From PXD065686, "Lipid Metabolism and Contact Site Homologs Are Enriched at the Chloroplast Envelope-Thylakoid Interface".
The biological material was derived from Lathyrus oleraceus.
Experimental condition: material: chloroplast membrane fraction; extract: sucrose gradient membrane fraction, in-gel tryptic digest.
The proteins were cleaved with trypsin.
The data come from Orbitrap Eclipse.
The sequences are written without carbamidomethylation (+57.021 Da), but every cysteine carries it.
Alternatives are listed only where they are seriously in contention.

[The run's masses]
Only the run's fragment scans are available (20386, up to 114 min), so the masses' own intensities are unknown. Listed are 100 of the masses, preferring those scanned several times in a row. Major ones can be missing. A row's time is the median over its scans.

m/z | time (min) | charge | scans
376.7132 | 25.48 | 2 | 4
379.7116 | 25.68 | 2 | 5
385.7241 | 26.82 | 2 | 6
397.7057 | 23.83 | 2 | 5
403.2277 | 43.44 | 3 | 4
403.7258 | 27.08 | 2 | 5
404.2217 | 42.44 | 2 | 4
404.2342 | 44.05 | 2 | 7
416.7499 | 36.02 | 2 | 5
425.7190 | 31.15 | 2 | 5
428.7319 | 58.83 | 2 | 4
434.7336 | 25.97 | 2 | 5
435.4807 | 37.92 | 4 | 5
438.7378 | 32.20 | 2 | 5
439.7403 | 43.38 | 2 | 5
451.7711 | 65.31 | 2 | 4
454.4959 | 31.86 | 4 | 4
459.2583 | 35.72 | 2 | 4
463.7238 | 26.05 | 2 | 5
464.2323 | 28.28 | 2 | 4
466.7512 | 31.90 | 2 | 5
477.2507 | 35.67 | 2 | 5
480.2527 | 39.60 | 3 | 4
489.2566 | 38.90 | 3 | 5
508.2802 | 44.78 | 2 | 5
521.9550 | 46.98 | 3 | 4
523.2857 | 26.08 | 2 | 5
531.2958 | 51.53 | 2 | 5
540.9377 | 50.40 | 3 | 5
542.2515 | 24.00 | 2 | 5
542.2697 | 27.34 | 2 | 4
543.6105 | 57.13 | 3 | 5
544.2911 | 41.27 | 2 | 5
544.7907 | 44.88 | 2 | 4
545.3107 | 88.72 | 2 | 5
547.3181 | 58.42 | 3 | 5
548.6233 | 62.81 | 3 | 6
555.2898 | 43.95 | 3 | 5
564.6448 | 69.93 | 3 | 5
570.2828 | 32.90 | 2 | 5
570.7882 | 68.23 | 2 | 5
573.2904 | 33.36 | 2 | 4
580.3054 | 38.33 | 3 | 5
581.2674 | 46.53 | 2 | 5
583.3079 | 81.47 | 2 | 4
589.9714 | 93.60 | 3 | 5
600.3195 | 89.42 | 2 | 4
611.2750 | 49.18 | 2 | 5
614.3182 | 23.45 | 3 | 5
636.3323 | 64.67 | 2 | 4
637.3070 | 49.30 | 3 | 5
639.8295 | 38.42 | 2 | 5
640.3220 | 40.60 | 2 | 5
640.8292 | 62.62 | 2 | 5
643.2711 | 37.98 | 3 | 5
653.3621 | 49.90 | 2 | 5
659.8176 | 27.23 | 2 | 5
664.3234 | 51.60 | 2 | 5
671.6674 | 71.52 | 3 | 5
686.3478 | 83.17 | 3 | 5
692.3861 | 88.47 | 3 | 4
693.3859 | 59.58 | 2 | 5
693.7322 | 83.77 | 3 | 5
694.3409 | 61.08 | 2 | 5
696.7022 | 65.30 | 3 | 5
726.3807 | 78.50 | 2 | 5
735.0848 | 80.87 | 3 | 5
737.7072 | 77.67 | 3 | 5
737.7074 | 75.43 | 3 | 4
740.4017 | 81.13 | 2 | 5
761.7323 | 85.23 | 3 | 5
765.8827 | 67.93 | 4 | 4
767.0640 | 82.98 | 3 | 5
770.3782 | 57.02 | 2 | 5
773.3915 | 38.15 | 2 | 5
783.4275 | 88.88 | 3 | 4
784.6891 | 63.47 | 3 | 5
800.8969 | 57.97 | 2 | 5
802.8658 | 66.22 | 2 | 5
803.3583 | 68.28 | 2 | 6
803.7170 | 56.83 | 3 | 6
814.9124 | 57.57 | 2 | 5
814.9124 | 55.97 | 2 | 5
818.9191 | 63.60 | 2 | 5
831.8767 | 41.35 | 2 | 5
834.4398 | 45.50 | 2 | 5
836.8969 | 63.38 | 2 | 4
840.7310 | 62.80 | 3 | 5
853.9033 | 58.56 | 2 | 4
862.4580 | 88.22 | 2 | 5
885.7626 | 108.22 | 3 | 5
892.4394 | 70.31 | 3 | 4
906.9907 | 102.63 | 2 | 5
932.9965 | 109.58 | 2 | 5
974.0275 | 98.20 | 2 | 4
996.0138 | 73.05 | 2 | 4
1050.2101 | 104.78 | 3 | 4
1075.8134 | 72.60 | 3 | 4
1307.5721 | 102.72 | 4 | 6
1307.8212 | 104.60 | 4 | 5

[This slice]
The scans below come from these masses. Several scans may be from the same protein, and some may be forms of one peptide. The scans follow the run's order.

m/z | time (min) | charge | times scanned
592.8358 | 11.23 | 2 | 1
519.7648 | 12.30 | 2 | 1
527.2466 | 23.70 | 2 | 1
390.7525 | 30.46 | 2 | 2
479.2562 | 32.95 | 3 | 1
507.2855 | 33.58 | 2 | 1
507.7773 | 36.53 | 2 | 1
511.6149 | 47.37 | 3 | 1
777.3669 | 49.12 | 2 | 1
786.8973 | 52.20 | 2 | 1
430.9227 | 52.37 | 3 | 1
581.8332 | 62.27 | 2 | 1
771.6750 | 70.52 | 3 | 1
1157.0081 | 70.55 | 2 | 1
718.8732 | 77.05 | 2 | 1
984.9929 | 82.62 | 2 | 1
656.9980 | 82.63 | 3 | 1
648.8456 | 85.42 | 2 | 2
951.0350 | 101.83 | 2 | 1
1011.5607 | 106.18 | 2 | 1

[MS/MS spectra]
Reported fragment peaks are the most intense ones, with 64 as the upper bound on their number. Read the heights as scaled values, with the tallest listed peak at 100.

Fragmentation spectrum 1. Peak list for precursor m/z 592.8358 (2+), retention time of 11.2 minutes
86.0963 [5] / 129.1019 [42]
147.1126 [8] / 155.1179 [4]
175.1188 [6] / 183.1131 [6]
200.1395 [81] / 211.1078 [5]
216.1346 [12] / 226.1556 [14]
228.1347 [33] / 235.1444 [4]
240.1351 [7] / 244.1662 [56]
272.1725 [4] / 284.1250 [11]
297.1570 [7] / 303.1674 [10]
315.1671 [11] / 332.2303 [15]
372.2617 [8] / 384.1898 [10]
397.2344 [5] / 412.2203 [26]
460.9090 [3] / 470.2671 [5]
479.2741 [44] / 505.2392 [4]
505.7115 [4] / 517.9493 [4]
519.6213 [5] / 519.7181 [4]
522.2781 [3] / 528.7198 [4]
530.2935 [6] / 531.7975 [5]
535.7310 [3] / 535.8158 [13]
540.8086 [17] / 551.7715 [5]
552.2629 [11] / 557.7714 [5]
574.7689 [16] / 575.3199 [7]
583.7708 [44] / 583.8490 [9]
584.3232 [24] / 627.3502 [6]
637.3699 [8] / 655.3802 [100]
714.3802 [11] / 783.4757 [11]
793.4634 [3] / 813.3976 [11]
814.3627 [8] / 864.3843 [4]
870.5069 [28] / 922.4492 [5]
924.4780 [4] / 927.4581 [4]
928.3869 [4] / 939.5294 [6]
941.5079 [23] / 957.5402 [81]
Identified fragments:
147.1126,y1
244.1662,y2
372.2617,y3
655.3802,y6
783.4757,y7
870.5069,y8
957.5402,y9
479.2741,y9 2+
535.8158,y10 2+
228.1347,b2
315.1671,b3
530.2935,b5
627.3502,b6
941.5079,b9
129.1019,y1-H2O
226.1556,y2-H2O
637.3699,y6-H2O
939.5294,y9-H2O
470.2671,y9-H2O 2+
211.1078,b2-NH3
297.1570,b3-H2O
384.1898,b4-H2O
924.4780,b9-NH3
200.1395,a2
584.3232,precursor-NH3 2+
216.1346,internal-SK
284.1250,internal-PGE
303.1674,internal-SSK
412.2203,internal-KPGE
86.0963,imm. L/I
What it could be:
1) NLSSKPGEKPK (prob. 99%)
Protein: Adenine nucleotide transporter bt1 (KIW84_060801, A0A9D4W3W1)

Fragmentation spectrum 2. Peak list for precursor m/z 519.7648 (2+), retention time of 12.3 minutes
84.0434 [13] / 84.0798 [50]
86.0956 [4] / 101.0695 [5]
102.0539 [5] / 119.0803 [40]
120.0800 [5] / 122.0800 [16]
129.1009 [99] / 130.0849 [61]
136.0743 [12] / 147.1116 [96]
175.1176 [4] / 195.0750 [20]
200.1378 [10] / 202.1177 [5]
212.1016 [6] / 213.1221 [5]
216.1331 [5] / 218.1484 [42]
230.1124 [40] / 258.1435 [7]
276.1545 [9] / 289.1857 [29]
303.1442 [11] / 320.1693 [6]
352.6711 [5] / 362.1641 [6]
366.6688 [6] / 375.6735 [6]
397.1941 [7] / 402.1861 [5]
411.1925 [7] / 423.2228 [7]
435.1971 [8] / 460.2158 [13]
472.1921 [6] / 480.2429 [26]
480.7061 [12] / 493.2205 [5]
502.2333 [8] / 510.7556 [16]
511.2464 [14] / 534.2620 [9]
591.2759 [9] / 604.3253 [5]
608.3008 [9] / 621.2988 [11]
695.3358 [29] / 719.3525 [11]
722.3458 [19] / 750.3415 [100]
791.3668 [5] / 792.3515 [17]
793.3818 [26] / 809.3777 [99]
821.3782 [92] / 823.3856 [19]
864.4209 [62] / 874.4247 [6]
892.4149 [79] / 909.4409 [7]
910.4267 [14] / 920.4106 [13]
Identified fragments:
147.1116,y1
218.1484,y2
289.1857,y3
604.3253,y6
719.3525,y7
320.1693,b2
435.1971,b3
534.2620,b4
621.2988,b5
750.3415,b6
375.6735,b6 2+
821.3782,b7
411.1925,b7 2+
892.4149,b8
129.1009,y1-H2O
130.0849,y1-NH3
200.1378,y2-H2O
303.1442,b2-NH3
366.6688,b6-H2O 2+
402.1861,b7-H2O 2+
722.3458,a6
793.3818,a7
864.4209,a8
510.7556,precursor-H2O 2+
511.2464,precursor-NH3 2+
84.0434,imm. E-H2O
84.0798,imm. K-NH3
102.0539,imm. E
136.0743,imm. Y
What it could be:
1) YRDVSEAAK (prob. 99%)
Protein: Protein phosphatase (KIW84_054374, A0A9D5AI79)

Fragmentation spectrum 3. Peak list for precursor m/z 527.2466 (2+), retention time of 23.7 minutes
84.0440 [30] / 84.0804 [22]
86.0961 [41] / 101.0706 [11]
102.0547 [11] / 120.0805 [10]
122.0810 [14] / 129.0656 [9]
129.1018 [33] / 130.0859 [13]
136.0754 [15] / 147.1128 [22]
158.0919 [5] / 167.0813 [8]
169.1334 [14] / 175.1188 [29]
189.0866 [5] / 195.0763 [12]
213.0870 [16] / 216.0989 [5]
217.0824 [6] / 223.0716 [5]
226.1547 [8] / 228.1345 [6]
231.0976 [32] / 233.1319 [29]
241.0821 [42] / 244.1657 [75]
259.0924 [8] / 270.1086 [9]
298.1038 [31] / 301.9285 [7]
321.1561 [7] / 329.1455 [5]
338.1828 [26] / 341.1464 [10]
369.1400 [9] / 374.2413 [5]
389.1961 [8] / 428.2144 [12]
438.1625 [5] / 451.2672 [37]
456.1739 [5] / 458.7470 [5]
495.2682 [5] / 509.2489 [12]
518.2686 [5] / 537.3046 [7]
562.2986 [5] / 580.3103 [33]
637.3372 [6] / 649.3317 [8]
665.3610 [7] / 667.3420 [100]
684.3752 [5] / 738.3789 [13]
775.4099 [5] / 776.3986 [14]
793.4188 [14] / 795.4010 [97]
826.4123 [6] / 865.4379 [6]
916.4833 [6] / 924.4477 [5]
Identified fragments:
175.1188,y1
338.1828,y2
451.2672,y3
580.3103,y4
667.3420,y5
738.3789,y6
795.4010,y7
924.4477,y8
259.0924,b2
158.0919,y1-NH3
321.1561,y2-NH3
562.2986,y4-H2O
649.3317,y5-H2O
389.1961,y7-H2O 2+
241.0821,b2-H2O
298.1038,b3-H2O
369.1400,b4-H2O
456.1739,b5-H2O
102.0547,a1
231.0976,a2
101.0706,internal-GA-CO
129.0656,internal-GA
189.0866,internal-SE-CO
216.0989,internal-GAS
217.0824,internal-SE
84.0440,imm. E-H2O
86.0961,imm. L/I
136.0754,imm. Y
What it could be:
1) EEGASELYR (prob. 99%)
Protein: Adenine nucleotide transporter bt1 (KIW84_060801, A0A9D4W3W1)
Probable co-eluting peptide: M(ox)IQQYNIK (2+, m/z 527.27): y1 147.1128, y3 374.2413, y4 537.3046, y5 665.3610, y6 793.4188

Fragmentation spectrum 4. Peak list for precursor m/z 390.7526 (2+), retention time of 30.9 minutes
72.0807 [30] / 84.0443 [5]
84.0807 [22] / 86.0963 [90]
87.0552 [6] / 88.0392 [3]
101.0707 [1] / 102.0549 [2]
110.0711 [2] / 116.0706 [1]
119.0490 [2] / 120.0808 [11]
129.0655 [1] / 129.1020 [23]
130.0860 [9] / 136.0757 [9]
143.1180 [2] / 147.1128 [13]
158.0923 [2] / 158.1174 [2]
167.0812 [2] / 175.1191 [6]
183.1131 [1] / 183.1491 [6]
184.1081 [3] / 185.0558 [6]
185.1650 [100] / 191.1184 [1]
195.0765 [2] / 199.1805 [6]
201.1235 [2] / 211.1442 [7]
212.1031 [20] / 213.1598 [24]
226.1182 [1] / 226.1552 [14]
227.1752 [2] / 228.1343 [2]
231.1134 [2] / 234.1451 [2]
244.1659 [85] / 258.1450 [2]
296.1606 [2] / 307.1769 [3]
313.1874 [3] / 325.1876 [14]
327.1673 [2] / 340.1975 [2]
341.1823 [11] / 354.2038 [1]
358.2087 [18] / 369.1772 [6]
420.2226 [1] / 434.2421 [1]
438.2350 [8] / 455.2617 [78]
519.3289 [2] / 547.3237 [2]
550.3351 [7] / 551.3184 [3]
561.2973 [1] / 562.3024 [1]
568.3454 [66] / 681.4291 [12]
Identified fragments:
147.1128,y1
244.1659,y2
358.2087,y3
455.2617,y4
228.1343,y4 2+
568.3454,y5
681.4291,y6
213.1598,b2
129.1020,y1-H2O
130.0860,y1-NH3
226.1552,y2-H2O
340.1975,y3-H2O
341.1823,y3-NH3
438.2350,y4-NH3
551.3184,y5-NH3
519.3289,b5-H2O
185.1650,a2
183.1491,internal-LP-CO
184.1081,internal-PN-CO
199.1805,internal-IL-CO
211.1442,internal-LP
212.1031,internal-PN
227.1752,internal-IL
325.1876,internal-LPN
72.0807,imm. V
84.0807,imm. K-NH3
86.0963,imm. L/I
87.0552,imm. N
What it could be:
1) VILPNPK (prob. 99%)
Protein: NERD domain-containing protein (KIW84_025531, A0A9D4YIM5)

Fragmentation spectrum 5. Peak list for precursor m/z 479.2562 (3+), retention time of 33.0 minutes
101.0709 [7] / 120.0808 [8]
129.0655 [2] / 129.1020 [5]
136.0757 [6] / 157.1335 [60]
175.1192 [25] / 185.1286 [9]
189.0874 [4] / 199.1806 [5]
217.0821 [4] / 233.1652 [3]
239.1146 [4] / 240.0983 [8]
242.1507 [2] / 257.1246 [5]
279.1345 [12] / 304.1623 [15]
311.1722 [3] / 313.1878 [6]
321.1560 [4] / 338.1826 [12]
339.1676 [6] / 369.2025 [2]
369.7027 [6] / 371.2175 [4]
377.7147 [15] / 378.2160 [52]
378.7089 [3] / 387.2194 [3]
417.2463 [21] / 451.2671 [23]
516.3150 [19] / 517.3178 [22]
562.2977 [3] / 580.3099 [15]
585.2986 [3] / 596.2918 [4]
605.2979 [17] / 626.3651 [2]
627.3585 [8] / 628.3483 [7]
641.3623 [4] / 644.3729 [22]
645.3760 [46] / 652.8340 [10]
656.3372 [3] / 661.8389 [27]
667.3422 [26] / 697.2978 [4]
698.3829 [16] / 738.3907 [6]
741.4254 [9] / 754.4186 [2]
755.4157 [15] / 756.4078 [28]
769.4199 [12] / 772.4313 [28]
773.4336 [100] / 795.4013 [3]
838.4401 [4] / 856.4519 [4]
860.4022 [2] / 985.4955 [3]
Against scan 3, the neutral mass is about 382.27 Da heavier. Recurring here: scan 3's y1, y2, y3, y4, y5 and y7. Moved by the same mass: that scan's b2 to 641.3623 (b5 here).
Identified fragments:
175.1192,y1
338.1826,y2
451.2671,y3
580.3099,y4
667.3422,y5
795.4013,y7
605.2979,y10 2+
661.8389,y11 2+
641.3623,b5
698.3829,b6
769.4199,b7
856.4519,b8
985.4955,b9
321.1560,y2-NH3
562.2977,y4-H2O
596.2918,y10-H2O 2+
652.8340,y11-H2O 2+
838.4401,b8-H2O
199.1806,a2
741.4254,a7
136.0757,imm. Y
What it could be:
1) IIREEGASELYR (prob. 99%)
Protein: Adenine nucleotide transporter bt1 (KIW84_060801, A0A9D4W3W1)
Probable co-eluting peptide: AIQQVLER (2+, m/z 478.78): b2 185.1286, y2 304.1623, b3 313.1878, y3 417.2463, y4 516.3150, y5 644.3729, y6 772.4313

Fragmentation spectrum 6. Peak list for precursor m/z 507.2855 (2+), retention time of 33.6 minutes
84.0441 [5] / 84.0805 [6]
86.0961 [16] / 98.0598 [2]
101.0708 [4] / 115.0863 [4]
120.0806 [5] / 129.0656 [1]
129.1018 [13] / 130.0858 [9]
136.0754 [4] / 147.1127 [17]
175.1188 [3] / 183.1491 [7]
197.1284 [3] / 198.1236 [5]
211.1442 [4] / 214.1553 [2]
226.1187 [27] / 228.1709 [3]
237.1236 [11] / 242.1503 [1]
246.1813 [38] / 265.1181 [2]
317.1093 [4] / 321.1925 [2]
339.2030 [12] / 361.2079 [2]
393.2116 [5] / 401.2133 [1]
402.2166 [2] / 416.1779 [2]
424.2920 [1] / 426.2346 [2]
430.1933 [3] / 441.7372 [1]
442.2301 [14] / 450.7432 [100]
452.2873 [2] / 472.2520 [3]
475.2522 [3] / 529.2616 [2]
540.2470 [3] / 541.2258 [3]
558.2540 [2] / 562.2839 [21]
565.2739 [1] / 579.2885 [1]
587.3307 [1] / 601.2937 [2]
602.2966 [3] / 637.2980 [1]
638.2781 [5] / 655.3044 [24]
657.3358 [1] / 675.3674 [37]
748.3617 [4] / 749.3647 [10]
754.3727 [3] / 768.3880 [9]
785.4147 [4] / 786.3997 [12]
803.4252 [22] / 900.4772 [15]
Identified fragments:
147.1127,y1
246.1813,y2
361.2079,y3
475.2522,y4
562.2839,y5
675.3674,y6
803.4252,y7
402.2166,y7 2+
900.4772,y8
450.7432,y8 2+
211.1442,b2
339.2030,b3
452.2873,b4
768.3880,b7
129.1018,y1-H2O
130.0858,y1-NH3
228.1709,y2-H2O
785.4147,y7-H2O
786.3997,y7-NH3
393.2116,y7-H2O 2+
441.7372,y8-H2O 2+
442.2301,y8-NH3 2+
321.1925,b3-H2O
183.1491,a2
424.2920,a4
198.1236,internal-PQ-CO
214.1553,internal-QI-CO
226.1187,internal-PQ
242.1503,internal-QI
317.1093,internal-SND
416.1779,internal-SNDV
426.2346,internal-PQIS
430.1933,internal-ISND
655.3044,internal-PQISND
84.0441,imm. Q-NH3
84.0805,imm. K-NH3
86.0961,imm. L/I
101.0708,imm. Q
What it could be:
1) IPQISNDVK (prob. 99%)
Protein: Mechanosensitive ion channel MscS domain-containing protein (KIW84_045320, A0A9D4XK46)
Probable co-eluting peptide: TYFEAPER (2+, m/z 506.74): y1 175.1188, b2 265.1181, y3 401.2133, y4 472.2520, b4 541.2258, y5 601.2937, y6 748.3617

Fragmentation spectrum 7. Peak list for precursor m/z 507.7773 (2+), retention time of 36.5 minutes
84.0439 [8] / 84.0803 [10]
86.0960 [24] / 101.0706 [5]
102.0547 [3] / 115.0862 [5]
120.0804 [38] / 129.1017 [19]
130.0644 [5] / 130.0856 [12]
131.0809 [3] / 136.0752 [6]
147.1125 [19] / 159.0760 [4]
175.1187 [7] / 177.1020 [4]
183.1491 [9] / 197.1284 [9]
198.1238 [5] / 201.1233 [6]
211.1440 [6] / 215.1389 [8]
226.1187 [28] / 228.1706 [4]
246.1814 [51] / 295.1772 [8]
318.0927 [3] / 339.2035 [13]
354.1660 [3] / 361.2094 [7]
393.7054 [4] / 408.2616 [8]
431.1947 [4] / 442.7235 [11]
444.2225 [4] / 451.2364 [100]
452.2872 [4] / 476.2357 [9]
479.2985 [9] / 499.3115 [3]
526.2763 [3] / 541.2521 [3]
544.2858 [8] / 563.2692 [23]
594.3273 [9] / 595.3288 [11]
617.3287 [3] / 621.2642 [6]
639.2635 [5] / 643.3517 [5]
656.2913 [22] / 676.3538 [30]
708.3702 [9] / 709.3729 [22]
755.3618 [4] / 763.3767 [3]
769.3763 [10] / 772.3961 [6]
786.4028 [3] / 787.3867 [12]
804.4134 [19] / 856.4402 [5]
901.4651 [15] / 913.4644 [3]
Relative to scan 6, this peptide measures about 0.98 Da heavier. The peaks in common include scan 6's b2, b3, b4, y1, y2 and y3. Shifted by that mass: that scan's b7 to 769.3763, y4 to 476.2357, y5 to 563.2692, y6 to 676.3538, y7 to 804.4134.
Identified fragments:
147.1125,y1
246.1814,y2
361.2094,y3
476.2357,y4
563.2692,y5
676.3538,y6
804.4134,y7
901.4651,y8
451.2364,y8 2+
211.1440,b2
339.2035,b3
452.2872,b4
769.3763,b7
129.1017,y1-H2O
130.0856,y1-NH3
228.1706,y2-H2O
786.4028,y7-H2O
787.3867,y7-NH3
393.7054,y7-H2O 2+
442.7235,y8-NH3 2+
183.1491,a2
198.1238,internal-PQ-CO
201.1233,internal-IS
226.1187,internal-PQ
318.0927,internal-SN(deam)D
656.2913,internal-PQISN(deam)D
84.0439,imm. Q-NH3
84.0803,imm. K-NH3
86.0960,imm. L/I
101.0706,imm. Q
What it could be:
1) IPQISN(deam)DVK (prob. 99%)
Protein: Mechanosensitive ion channel MscS domain-containing protein (KIW84_045320, A0A9D4XK46)

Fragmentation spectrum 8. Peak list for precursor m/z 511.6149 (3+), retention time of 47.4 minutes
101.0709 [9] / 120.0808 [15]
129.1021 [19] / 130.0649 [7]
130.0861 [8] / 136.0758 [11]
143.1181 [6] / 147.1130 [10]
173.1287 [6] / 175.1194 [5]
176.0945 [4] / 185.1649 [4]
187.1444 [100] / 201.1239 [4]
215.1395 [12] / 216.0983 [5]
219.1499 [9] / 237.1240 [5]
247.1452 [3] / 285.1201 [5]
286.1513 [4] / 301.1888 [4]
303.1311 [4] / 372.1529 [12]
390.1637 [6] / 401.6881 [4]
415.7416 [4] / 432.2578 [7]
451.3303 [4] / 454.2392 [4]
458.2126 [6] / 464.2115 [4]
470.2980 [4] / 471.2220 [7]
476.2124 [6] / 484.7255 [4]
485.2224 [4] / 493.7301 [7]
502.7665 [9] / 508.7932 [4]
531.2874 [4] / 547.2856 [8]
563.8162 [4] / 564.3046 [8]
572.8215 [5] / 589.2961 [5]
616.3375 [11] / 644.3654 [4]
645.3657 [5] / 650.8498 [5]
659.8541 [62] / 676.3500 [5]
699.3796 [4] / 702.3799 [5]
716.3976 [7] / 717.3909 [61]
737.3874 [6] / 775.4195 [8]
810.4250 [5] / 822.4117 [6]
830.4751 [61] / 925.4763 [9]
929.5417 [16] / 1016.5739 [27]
Identified fragments:
147.1130,y1
432.2578,y3
547.2856,y4
717.3909,y6
830.4751,y7
415.7416,y7 2+
929.5417,y8
1016.5739,y9
508.7932,y9 2+
572.8215,y10 2+
616.3375,y11 2+
659.8541,y12 2+
716.3976,y13 2+
215.1395,b2
129.1021,y1-H2O
130.0861,y1-NH3
699.3796,y6-H2O
563.8162,y10-H2O 2+
564.3046,y10-NH3 2+
650.8498,y12-H2O 2+
187.1444,a2
173.1287,internal-LS-CO
201.1239,internal-LS
216.0983,internal-SQ
285.1201,internal-SSQ-H2O
286.1513,internal-RE
303.1311,internal-SSQ
390.1637,internal-SSQS
101.0709,imm. Q
What it could be:
1) TLSSQSVLGLDREK (prob. 99%)
Protein: Mechanosensitive ion channel MscS domain-containing protein (KIW84_045320, A0A9D4XK46)

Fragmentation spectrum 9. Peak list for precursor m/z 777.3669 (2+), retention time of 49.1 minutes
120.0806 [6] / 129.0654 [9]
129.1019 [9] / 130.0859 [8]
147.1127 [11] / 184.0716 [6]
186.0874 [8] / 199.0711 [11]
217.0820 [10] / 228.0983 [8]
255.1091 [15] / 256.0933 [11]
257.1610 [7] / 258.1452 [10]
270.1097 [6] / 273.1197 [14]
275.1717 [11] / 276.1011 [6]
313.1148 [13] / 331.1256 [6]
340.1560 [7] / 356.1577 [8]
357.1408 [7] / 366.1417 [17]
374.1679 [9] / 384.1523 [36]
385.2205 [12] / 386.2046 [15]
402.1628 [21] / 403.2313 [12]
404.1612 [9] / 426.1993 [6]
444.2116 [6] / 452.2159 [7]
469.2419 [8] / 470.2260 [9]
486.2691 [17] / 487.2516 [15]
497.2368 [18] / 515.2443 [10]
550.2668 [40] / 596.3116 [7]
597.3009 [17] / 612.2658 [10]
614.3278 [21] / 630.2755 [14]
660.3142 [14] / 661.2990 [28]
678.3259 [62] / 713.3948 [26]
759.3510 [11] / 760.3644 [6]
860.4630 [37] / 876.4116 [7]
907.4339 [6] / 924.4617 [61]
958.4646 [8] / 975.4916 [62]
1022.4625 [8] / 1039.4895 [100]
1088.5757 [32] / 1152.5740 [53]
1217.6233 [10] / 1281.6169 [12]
Identified fragments:
147.1127,y1
275.1717,y2
403.2313,y3
550.2668,y4
678.3259,y5
924.4617,y7
1039.4895,y8
1152.5740,y9
1281.6169,y10
129.0654,b2
186.0874,b3
273.1197,b4
402.1628,b5
515.2443,b6
630.2755,b7
876.4116,b9
129.1019,y1-H2O
130.0859,y1-NH3
257.1610,y2-H2O
258.1452,y2-NH3
385.2205,y3-H2O
386.2046,y3-NH3
486.2691,y4-CH4SO
614.3278,y5-CH4SO
661.2990,y5-NH3
713.3948,y6-CH4SO
760.3644,y6-NH3
860.4630,y7-CH4SO
907.4339,y7-NH3
975.4916,y8-CH4SO
1022.4625,y8-NH3
1088.5757,y9-CH4SO
1217.6233,y10-CH4SO
255.1091,b4-H2O
384.1523,b5-H2O
497.2368,b6-H2O
612.2658,b7-H2O
374.1679,a5
487.2516,a6
199.0711,internal-SE-H2O
217.0820,internal-SE
276.1011,internal-QM(ox)
331.1256,internal-GGSE
404.1612,internal-QM(ox)Q
120.0806,imm. F
What it could be:
1) AGGSELDFVQM(ox)QQK (prob. 99%)
Protein: Lycopene epsilon cyclase (KIW84_013864, A0A9D5GYP2)

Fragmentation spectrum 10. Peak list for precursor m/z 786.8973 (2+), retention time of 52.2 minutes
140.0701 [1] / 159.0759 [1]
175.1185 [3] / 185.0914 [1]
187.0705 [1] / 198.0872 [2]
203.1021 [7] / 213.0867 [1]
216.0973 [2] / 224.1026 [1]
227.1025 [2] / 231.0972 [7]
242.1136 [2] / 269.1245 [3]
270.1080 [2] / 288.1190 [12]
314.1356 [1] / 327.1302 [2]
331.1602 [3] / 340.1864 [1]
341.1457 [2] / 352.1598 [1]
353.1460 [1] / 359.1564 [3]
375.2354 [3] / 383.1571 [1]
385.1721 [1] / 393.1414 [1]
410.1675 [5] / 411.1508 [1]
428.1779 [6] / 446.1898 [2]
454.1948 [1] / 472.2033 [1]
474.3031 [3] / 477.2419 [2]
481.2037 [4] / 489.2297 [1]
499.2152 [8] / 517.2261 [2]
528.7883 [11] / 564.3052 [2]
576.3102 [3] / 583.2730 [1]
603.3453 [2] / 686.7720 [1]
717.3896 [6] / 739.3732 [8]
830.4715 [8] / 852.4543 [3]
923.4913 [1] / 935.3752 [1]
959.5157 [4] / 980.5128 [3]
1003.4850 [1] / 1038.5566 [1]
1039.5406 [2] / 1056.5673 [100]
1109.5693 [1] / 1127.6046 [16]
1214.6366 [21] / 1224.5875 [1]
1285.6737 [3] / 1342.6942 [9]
Identified fragments:
175.1185,y1
375.2354,y3
474.3031,y4
603.3453,y5
717.3896,y6
830.4715,y7
959.5157,y8
1056.5673,y9
528.7883,y9 2+
1127.6046,y10
564.3052,y10 2+
1214.6366,y11
1285.6737,y12
1342.6942,y13
231.0972,b2
288.1190,b3
359.1564,b4
446.1898,b5
517.2261,b6
1038.5566,y9-H2O
1039.5406,y9-NH3
213.0867,b2-H2O
270.1080,b3-H2O
341.1457,b4-H2O
428.1779,b5-H2O
499.2152,b6-H2O
203.1021,a2
331.1602,a4
489.2297,a6
159.0759,internal-AS
187.0705,internal-EG
198.0872,internal-GAS-H2O
216.0973,internal-GAS
227.1025,internal-PE
340.1864,internal-PEL
385.1721,internal-SAPE
583.2730,internal-PELNE
What it could be:
1) TEGASAPELNEVTVR (prob. 99%)
Protein: NERD domain-containing protein (KIW84_025531, A0A9D4YIM5)
Probable co-eluting peptide: ATDDKGAEM(ox)VTDEGAIYVTSNR (3+, m/z 787.03): y4 477.2419, y5 576.3102, y6 739.3732, y7 852.4543, y8 923.4913, b9 935.3752, y9 980.5128, y11 1224.5875

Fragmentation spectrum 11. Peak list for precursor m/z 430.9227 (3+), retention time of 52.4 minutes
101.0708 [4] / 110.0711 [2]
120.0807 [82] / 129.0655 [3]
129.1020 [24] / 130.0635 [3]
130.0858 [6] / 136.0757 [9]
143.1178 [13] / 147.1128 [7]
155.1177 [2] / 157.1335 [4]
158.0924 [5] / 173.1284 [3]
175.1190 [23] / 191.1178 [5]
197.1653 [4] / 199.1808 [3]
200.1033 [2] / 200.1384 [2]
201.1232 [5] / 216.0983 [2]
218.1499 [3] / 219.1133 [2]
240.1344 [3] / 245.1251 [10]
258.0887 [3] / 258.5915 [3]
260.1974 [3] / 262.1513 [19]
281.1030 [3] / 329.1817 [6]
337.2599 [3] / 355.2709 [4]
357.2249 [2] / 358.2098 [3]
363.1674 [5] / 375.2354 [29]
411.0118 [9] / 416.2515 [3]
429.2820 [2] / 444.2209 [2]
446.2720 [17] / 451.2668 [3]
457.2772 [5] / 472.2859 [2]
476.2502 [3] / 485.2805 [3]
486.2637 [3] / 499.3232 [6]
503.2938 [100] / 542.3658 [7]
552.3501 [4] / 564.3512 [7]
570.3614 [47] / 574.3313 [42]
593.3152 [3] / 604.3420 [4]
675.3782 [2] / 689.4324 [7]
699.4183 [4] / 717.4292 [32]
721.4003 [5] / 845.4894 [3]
Identified fragments:
175.1190,y1
262.1513,y2
375.2354,y3
446.2720,y4
503.2938,y5
574.3313,y6
721.4003,y7
355.2709,b3
499.3232,b5
570.3614,b6
717.4292,b7
845.4894,b9
158.0924,y1-NH3
245.1251,y2-NH3
357.2249,y3-H2O
358.2098,y3-NH3
485.2805,y5-H2O
486.2637,y5-NH3
337.2599,b3-H2O
552.3501,b6-H2O
699.4183,b7-H2O
542.3658,a6
689.4324,a7
101.0708,internal-GA-CO
129.0655,internal-GA
173.1284,internal-IS-CO
191.1178,internal-AF-CO
200.1033,internal-AGA
201.1232,internal-IS
216.0983,internal-SGA
219.1133,internal-AF
329.1817,internal-ISGA
363.1674,internal-SGAF
120.0807,imm. F
What it could be:
1) KLISGAFAGAISR (prob. 99%)
Protein: Adenine nucleotide transporter bt1 (KIW84_060801, A0A9D4W3W1)

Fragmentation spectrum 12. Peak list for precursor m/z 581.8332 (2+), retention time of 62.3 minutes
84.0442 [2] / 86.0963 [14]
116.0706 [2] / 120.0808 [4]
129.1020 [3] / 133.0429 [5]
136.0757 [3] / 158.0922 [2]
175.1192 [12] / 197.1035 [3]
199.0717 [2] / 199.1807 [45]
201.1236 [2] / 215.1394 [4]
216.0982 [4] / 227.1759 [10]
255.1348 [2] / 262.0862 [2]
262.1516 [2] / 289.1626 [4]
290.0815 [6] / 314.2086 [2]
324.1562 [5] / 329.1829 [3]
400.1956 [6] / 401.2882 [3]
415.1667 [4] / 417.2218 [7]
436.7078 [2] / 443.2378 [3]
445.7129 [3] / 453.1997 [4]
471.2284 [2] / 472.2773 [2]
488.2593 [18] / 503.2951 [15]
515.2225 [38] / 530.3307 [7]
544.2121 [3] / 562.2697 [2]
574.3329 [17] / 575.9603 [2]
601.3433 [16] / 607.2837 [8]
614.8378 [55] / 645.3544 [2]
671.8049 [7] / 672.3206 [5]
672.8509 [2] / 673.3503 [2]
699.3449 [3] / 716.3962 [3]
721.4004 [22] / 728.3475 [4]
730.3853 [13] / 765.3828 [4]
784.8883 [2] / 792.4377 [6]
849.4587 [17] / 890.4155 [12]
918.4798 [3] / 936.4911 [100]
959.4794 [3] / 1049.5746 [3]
Relative to scan 11, this peptide measures about 128.09 Da lighter. The peaks in common include that scan's y1, y2, y5, y6 and y7. Moved by the same mass: scan 11's b3 to 227.1759 (b2 here).
Identified fragments:
175.1192,y1
262.1516,y2
503.2951,y5
574.3329,y6
721.4004,y7
792.4377,y8
849.4587,y9
936.4911,y10
1049.5746,y11
227.1759,b2
314.2086,b3
158.0922,y1-NH3
918.4798,y10-H2O
199.1807,a2
201.1236,internal-IS
216.0982,internal-SGA
329.1829,internal-ISGA
86.0963,imm. L/I
120.0808,imm. F
What it could be:
1) LISGAFAGAISR (prob. 99%)
Protein: Adenine nucleotide transporter bt1 (KIW84_060801, A0A9D4W3W1)

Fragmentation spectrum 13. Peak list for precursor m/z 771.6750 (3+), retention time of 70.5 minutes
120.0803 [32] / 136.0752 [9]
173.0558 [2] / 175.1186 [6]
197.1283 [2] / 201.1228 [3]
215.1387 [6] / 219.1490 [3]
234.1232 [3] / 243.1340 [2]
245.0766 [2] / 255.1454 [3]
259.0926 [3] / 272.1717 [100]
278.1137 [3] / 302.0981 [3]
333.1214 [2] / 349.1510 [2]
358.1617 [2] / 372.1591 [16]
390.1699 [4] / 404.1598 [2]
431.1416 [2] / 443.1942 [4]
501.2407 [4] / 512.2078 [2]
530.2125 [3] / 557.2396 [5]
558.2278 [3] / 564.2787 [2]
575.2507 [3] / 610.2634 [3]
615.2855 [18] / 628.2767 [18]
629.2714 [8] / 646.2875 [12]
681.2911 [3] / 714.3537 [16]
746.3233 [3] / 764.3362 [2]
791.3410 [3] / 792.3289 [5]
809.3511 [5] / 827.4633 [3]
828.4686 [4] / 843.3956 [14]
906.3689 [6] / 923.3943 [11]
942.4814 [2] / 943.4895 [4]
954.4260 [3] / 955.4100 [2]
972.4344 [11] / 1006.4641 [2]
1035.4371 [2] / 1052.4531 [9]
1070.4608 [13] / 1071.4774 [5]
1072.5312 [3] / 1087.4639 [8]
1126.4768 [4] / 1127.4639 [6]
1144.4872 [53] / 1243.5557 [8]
Identified fragments:
175.1186,y1
272.1717,y2
501.2407,y4
615.2855,y5
714.3537,y6
843.3956,y7
972.4344,y8
1087.4639,y9
1144.4872,y10
1243.5557,y11
243.1340,b2
390.1699,b3
575.2507,b5
646.2875,b6
809.3511,b7
923.3943,b8
1070.4608,b9
255.1454,y2-NH3
954.4260,y8-H2O
955.4100,y8-NH3
1126.4768,y10-H2O
1127.4639,y10-NH3
372.1591,b3-H2O
443.1942,b4-H2O
557.2396,b5-H2O
558.2278,b5-NH3
628.2767,b6-H2O
791.3410,b7-H2O
792.3289,b7-NH3
906.3689,b8-NH3
1006.4641,b9-CH4SO
1052.4531,b9-H2O
215.1387,a2
173.0558,internal-GD
245.0766,internal-DE
259.0926,internal-EE
278.1137,internal-YN
302.0981,internal-GDE
333.1214,internal-M(ox)AN
349.1510,internal-NAY
358.1617,internal-EEV
404.1598,internal-M(ox)ANA
431.1416,internal-GDEE
120.0803,imm. F
136.0752,imm. Y
What it could be:
1) ELM(ox)ANAYNFVGDEEVNNDPR (prob. 99%)
Protein: Protein phosphatase (KIW84_054374, A0A9D5AI79)

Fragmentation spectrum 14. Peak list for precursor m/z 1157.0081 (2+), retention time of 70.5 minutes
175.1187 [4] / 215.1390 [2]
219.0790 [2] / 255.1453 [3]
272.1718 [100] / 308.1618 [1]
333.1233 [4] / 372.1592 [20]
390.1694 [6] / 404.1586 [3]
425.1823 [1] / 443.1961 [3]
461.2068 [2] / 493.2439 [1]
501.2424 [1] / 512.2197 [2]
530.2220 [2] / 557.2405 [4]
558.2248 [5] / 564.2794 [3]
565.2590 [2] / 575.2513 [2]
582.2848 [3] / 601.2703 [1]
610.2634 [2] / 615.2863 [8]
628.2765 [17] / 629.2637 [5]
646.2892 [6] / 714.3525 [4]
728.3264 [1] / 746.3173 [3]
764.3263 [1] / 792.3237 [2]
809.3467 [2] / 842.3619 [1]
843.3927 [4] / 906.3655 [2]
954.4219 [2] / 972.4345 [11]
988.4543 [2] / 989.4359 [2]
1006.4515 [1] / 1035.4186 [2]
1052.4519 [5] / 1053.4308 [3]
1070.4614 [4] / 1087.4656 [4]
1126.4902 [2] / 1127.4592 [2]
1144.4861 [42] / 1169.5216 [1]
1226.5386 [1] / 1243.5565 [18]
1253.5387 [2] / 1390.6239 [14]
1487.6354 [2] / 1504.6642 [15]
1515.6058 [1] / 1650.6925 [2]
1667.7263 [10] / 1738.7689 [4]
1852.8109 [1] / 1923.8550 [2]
Same neutral mass as scan 13, at another charge and at about the same time. Recurring here: that scan's y4, y5, y6, y7, y8, y9, y10 and y11.
Identified fragments:
175.1187,y1
272.1718,y2
501.2424,y4
615.2863,y5
714.3525,y6
843.3927,y7
972.4345,y8
1087.4656,y9
1144.4861,y10
1243.5565,y11
1390.6239,y12
1504.6642,y13
1667.7263,y14
1738.7689,y15
1852.8109,y16
1923.8550,y17
390.1694,b3
461.2068,b4
575.2513,b5
646.2892,b6
809.3467,b7
1070.4614,b9
1169.5216,b10
255.1453,y2-NH3
954.4219,y8-H2O
1127.4592,y10-NH3
1487.6354,y13-NH3
1650.6925,y14-NH3
372.1592,b3-H2O
443.1961,b4-H2O
557.2405,b5-H2O
558.2248,b5-NH3
582.2848,b6-CH4SO
628.2765,b6-H2O
629.2637,b6-NH3
792.3237,b7-NH3
906.3655,b8-NH3
1052.4519,b9-H2O
1053.4308,b9-NH3
215.1390,a2
219.0790,internal-M(ox)A
333.1233,internal-M(ox)AN
404.1586,internal-M(ox)ANA
425.1823,internal-YNF
What it could be:
1) ELM(ox)ANAYNFVGDEEVNNDPR (prob. 99%)
Protein: Protein phosphatase (KIW84_054374, A0A9D5AI79)

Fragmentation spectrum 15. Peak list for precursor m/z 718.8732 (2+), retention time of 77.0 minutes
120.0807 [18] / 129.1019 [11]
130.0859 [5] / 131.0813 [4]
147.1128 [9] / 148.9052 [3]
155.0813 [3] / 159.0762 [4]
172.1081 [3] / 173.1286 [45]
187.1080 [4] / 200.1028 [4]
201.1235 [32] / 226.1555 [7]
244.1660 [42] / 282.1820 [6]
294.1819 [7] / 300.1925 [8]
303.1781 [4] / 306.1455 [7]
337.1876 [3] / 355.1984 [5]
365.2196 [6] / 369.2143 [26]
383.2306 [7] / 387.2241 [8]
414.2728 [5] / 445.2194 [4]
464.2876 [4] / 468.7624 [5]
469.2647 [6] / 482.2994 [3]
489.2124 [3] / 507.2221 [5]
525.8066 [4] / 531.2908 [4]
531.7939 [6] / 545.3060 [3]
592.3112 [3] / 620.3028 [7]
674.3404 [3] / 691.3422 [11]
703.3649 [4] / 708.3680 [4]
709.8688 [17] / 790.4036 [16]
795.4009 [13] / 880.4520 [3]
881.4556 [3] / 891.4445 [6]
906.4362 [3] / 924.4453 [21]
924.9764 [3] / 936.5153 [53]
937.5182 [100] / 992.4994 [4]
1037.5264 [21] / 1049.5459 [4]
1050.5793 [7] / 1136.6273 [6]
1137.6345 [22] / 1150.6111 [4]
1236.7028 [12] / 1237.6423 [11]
Identified fragments:
303.1781,y2
545.3060,y4
708.3680,y5
795.4009,y6
924.4453,y7
1037.5264,y8
1150.6111,y9
1237.6423,y10
200.1028,b2
691.3422,y5-NH3
906.4362,y7-H2O
172.1081,a2
709.8688,precursor-H2O 2+
What it could be:
1) QASILESYLEQR (prob. 99%)
Protein: NERD domain-containing protein (KIW84_025531, A0A9D4YIM5)

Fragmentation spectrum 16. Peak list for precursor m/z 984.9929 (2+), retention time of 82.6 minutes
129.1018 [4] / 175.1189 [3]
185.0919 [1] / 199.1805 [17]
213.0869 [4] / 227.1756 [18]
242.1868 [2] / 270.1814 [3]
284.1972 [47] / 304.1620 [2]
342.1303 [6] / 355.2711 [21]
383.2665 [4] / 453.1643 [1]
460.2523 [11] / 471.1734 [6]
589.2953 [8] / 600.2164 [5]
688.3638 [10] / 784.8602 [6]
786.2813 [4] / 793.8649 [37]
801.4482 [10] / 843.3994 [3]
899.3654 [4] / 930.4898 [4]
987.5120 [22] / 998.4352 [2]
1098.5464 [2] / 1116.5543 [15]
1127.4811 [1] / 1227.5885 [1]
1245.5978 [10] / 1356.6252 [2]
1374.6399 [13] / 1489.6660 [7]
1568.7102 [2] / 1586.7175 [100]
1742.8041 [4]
Identified fragments:
175.1189,y1
304.1620,y2
460.2523,y4
589.2953,y5
688.3638,y6
801.4482,y7
930.4898,y8
987.5120,y9
1116.5543,y10
1245.5978,y11
1374.6399,y12
1489.6660,y13
1586.7175,y14
793.8649,y14 2+
843.3994,y15 2+
1742.8041,y16
227.1756,b2
284.1972,b3
383.2665,b4
1098.5464,y10-H2O
1227.5885,y11-H2O
1356.6252,y12-H2O
1568.7102,y14-H2O
784.8602,y14-H2O 2+
199.1805,a2
355.2711,a4
185.0919,internal-PD-CO
213.0869,internal-PD
270.1814,internal-LGV
342.1303,internal-PDE
471.1734,internal-PDEE
600.2164,internal-PDEEE
What it could be:
1) ILGVPDEEEGEIVEGVER (prob. 99%)
Protein: Adenine nucleotide transporter bt1 (KIW84_060801, A0A9D4W3W1)

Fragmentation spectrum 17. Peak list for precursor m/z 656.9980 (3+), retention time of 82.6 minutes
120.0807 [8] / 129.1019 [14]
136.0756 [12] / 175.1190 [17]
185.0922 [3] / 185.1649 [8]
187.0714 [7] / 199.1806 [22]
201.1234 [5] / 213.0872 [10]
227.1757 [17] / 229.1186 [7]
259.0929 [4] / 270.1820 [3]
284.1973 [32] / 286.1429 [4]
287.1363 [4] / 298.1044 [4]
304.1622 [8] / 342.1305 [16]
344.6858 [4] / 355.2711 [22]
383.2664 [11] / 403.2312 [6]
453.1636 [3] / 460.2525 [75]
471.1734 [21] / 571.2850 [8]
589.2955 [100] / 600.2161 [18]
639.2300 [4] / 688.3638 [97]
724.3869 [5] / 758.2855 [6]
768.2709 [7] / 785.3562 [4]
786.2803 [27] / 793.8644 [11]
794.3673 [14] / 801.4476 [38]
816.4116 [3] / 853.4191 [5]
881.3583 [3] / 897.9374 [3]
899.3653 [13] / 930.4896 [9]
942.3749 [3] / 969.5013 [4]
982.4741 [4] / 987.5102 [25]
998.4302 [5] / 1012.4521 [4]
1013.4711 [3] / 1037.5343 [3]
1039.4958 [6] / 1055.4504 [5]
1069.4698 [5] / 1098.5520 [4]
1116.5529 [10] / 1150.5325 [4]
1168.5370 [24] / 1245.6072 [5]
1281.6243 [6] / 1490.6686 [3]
The same neutral mass as scan 16, at another charge and at about the same time. Recurring here: scan 16's y5, y6, y7, y8, y9, y10, y11 and y14 2+.
Identified fragments:
175.1190,y1
304.1622,y2
403.2312,y3
460.2525,y4
589.2955,y5
688.3638,y6
344.6858,y6 2+
801.4476,y7
930.4896,y8
987.5102,y9
1116.5529,y10
1245.6072,y11
793.8644,y14 2+
227.1757,b2
284.1973,b3
383.2664,b4
724.3869,b7
982.4741,b9
1039.4958,b10
1168.5370,b11
1281.6243,b12
287.1363,y2-NH3
571.2850,y5-H2O
286.1429,y5-H2O 2+
969.5013,y9-H2O
1098.5520,y10-H2O
785.3562,y14-NH3 2+
1150.5325,b11-H2O
199.1806,a2
355.2711,a4
185.0922,internal-PD-CO
187.0714,internal-EG
201.1234,internal-VE-CO
213.0872,internal-PD
229.1186,internal-VE
259.0929,internal-EE
270.1820,internal-LGV
342.1305,internal-PDE
471.1734,internal-PDEE
600.2161,internal-PDEEE
794.3673,y14 2+ isotope
What it could be:
1) ILGVPDEEEGEIVEGVER (prob. 99%)
Protein: Adenine nucleotide transporter bt1 (KIW84_060801, A0A9D4W3W1)

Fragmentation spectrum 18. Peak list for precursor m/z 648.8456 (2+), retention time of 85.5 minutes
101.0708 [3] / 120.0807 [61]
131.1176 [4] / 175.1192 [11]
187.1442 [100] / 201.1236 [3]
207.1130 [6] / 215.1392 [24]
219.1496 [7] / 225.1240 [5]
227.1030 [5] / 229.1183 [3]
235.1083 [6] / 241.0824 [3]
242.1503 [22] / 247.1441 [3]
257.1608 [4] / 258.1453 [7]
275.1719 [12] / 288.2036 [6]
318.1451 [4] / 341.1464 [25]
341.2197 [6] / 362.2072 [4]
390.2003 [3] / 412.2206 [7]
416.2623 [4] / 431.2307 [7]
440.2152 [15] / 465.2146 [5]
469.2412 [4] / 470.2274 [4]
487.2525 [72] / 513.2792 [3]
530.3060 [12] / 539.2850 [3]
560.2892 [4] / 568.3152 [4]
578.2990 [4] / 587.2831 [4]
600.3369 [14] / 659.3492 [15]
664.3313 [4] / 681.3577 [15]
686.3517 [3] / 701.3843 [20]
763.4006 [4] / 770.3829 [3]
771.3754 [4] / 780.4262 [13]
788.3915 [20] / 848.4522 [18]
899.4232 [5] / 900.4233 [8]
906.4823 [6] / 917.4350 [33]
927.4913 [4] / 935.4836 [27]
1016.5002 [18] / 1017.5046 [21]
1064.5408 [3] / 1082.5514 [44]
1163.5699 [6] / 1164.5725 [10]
Identified fragments:
275.1719,y2
390.2003,y3
487.2525,y4
600.3369,y5
701.3843,y6
848.4522,y7
935.4836,y8
1082.5514,y9
215.1392,b2
362.2072,b3
257.1608,y2-H2O
258.1453,y2-NH3
469.2412,y4-H2O
470.2274,y4-NH3
1064.5408,y9-H2O
431.2307,b4-H2O
578.2990,b5-H2O
187.1442,a2
207.1130,internal-FS-CO
235.1083,internal-FS
341.1464,internal-PDQ
101.0708,imm. Q
120.0807,imm. F
What it could be:
1) TIFSFTLPDQK (prob. 99%)
Protein: Uncharacterized protein (KIW84_043896, A0A9D4XIS5)

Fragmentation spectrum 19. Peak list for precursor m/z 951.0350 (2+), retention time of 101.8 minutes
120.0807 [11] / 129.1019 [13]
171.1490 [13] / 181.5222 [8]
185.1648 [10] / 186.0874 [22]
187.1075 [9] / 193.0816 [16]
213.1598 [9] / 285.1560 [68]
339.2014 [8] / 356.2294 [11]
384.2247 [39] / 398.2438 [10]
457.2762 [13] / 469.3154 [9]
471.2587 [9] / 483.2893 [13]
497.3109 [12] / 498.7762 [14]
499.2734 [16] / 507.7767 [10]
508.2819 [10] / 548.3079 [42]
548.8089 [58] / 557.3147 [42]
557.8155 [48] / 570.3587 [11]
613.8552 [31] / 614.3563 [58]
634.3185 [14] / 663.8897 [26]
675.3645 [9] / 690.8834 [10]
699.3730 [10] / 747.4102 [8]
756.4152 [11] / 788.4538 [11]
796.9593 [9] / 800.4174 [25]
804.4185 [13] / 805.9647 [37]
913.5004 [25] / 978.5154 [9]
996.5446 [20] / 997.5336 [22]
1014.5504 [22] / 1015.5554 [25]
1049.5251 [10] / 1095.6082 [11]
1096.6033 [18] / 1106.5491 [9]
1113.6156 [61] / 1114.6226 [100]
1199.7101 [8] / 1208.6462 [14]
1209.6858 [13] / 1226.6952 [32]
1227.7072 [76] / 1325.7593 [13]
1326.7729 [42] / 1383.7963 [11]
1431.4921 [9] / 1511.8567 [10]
Identified fragments:
193.0816,y2
675.3645,y7
788.4538,y8
457.2762,b5
570.3587,b6
800.4174,b8
913.5004,b9
1014.5504,b10
507.7767,b10 2+
1113.6156,b11
557.3147,b11 2+
1226.6952,b12
613.8552,b12 2+
1325.7593,b13
996.5446,b10-H2O
997.5336,b10-NH3
498.7762,b10-H2O 2+
499.2734,b10-NH3 2+
1095.6082,b11-H2O
1096.6033,b11-NH3
548.3079,b11-H2O 2+
1209.6858,b12-NH3
747.4102,b15-NH3 2+
796.9593,b16-NH3 2+
285.1560,internal-VGQ
356.2294,internal-GGKL
384.2247,internal-VGQV
508.2819,b10 2+ isotope
548.8089,b11-H2O 2+ isotope
557.8155,b11 2+ isotope
1015.5554,b10 isotope
What it could be:
1) LTGGKLDDITVIVGQVVSS (prob. 99%)
Protein: Protein phosphatase (KIW84_054374, A0A9D5AI79)

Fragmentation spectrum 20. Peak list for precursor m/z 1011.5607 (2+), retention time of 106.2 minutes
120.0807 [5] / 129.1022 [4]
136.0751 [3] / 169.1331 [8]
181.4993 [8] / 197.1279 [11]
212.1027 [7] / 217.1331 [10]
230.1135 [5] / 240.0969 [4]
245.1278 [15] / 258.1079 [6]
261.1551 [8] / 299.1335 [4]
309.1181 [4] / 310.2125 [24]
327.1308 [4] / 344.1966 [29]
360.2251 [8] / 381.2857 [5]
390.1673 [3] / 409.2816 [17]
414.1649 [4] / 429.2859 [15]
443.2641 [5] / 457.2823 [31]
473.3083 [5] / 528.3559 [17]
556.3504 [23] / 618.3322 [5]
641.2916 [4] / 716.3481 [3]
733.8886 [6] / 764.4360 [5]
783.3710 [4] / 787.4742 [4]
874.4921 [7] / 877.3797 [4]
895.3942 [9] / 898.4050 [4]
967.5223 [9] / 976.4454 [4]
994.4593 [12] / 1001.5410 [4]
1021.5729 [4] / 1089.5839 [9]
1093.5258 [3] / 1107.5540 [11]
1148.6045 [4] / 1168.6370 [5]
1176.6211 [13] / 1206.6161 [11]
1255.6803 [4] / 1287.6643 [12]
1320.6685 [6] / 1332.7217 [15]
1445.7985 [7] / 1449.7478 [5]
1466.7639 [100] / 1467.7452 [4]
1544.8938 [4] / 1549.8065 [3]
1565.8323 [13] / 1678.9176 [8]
Identified fragments:
261.1551,y2
360.2251,y3
473.3083,y4
787.4742,y7
874.4921,y8
1021.5729,y9
1168.6370,y10
1255.6803,y11
1466.7639,y13
733.8886,y13 2+
1565.8323,y14
1678.9176,y15
245.1278,b2
344.1966,b3
457.2823,b4
556.3504,b5
1001.5410,b9
1148.6045,b10
1549.8065,b14
129.1022,y1-H2O
1449.7478,y13-NH3
217.1331,a2
429.2859,a4
528.3559,a5
169.1331,internal-PV-CO
197.1279,internal-PV
212.1027,internal-PN
299.1335,internal-PNS
310.2125,internal-PVI
409.2816,internal-PVIV
120.0807,imm. F
What it could be:
1) FPVIVPNSFFSSQVIVNK (prob. 99%)
Protein: Mechanosensitive ion channel MscS domain-containing protein (KIW84_045320, A0A9D4XK46)

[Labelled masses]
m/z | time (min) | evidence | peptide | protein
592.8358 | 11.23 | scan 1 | NLSSKPGEKPK | Adenine nucleotide transporter bt1 (A0A9D4W3W1)
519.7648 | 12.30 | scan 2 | YRDVSEAAK | Protein phosphatase (A0A9D5AI79)
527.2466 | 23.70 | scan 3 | EEGASELYR | Adenine nucleotide transporter bt1 (A0A9D4W3W1)
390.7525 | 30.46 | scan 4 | VILPNPK | NERD domain-containing protein (A0A9D4YIM5)
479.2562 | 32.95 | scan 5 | IIREEGASELYR | Adenine nucleotide transporter bt1 (A0A9D4W3W1)
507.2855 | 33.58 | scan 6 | IPQISNDVK | Mechanosensitive ion channel MscS domain-containing protein (A0A9D4XK46)
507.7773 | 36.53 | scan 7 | IPQISN(deam)DVK | Mechanosensitive ion channel MscS domain-containing protein (A0A9D4XK46)
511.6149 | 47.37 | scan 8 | TLSSQSVLGLDREK | Mechanosensitive ion channel MscS domain-containing protein (A0A9D4XK46)
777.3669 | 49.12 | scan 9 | AGGSELDFVQM(ox)QQK | Lycopene epsilon cyclase (A0A9D5GYP2)
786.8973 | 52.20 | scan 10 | TEGASAPELNEVTVR | NERD domain-containing protein (A0A9D4YIM5)
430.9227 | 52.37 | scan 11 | KLISGAFAGAISR | Adenine nucleotide transporter bt1 (A0A9D4W3W1)
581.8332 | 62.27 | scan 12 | LISGAFAGAISR | Adenine nucleotide transporter bt1 (A0A9D4W3W1)
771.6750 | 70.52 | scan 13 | ELM(ox)ANAYNFVGDEEVNNDPR | Protein phosphatase (A0A9D5AI79)
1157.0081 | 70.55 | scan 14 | ELM(ox)ANAYNFVGDEEVNNDPR | Protein phosphatase (A0A9D5AI79)
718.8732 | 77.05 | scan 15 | QASILESYLEQR | NERD domain-containing protein (A0A9D4YIM5)
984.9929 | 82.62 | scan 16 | ILGVPDEEEGEIVEGVER | Adenine nucleotide transporter bt1 (A0A9D4W3W1)
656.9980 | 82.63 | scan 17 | ILGVPDEEEGEIVEGVER | Adenine nucleotide transporter bt1 (A0A9D4W3W1)
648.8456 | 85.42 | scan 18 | TIFSFTLPDQK | Uncharacterized protein (A0A9D4XIS5)
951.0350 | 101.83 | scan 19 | LTGGKLDDITVIVGQVVSS | Protein phosphatase (A0A9D5AI79)
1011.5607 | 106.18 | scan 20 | FPVIVPNSFFSSQVIVNK | Mechanosensitive ion channel MscS domain-containing protein (A0A9D4XK46)

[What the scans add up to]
- Scans 1, 3, 5, 11, 12, 16 and 17: 6 peptides of Adenine nucleotide transporter bt1 (KIW84_060801, A0A9D4W3W1). These scans cover residues 99-116, 136-148, 214-224 and 272-283 of its 415 residues.
- Scans 2, 13, 14 and 19: 3 peptides of Protein phosphatase (KIW84_054374, A0A9D5AI79). These scans cover residues 112-131, 243-251 and 292-310 of its 310 residues.
- Scans 4, 10 and 15: 3 peptides of NERD domain-containing protein (KIW84_025531, A0A9D4YIM5). These scans cover residues 121-132, 145-151 and 279-293 of its 323 residues.
- Scans 6, 7, 8 and 20: 3 peptides of Mechanosensitive ion channel MscS domain-containing protein (KIW84_045320, A0A9D4XK46). These scans cover residues 306-319, 415-432 and 454-462 of its 536 residues.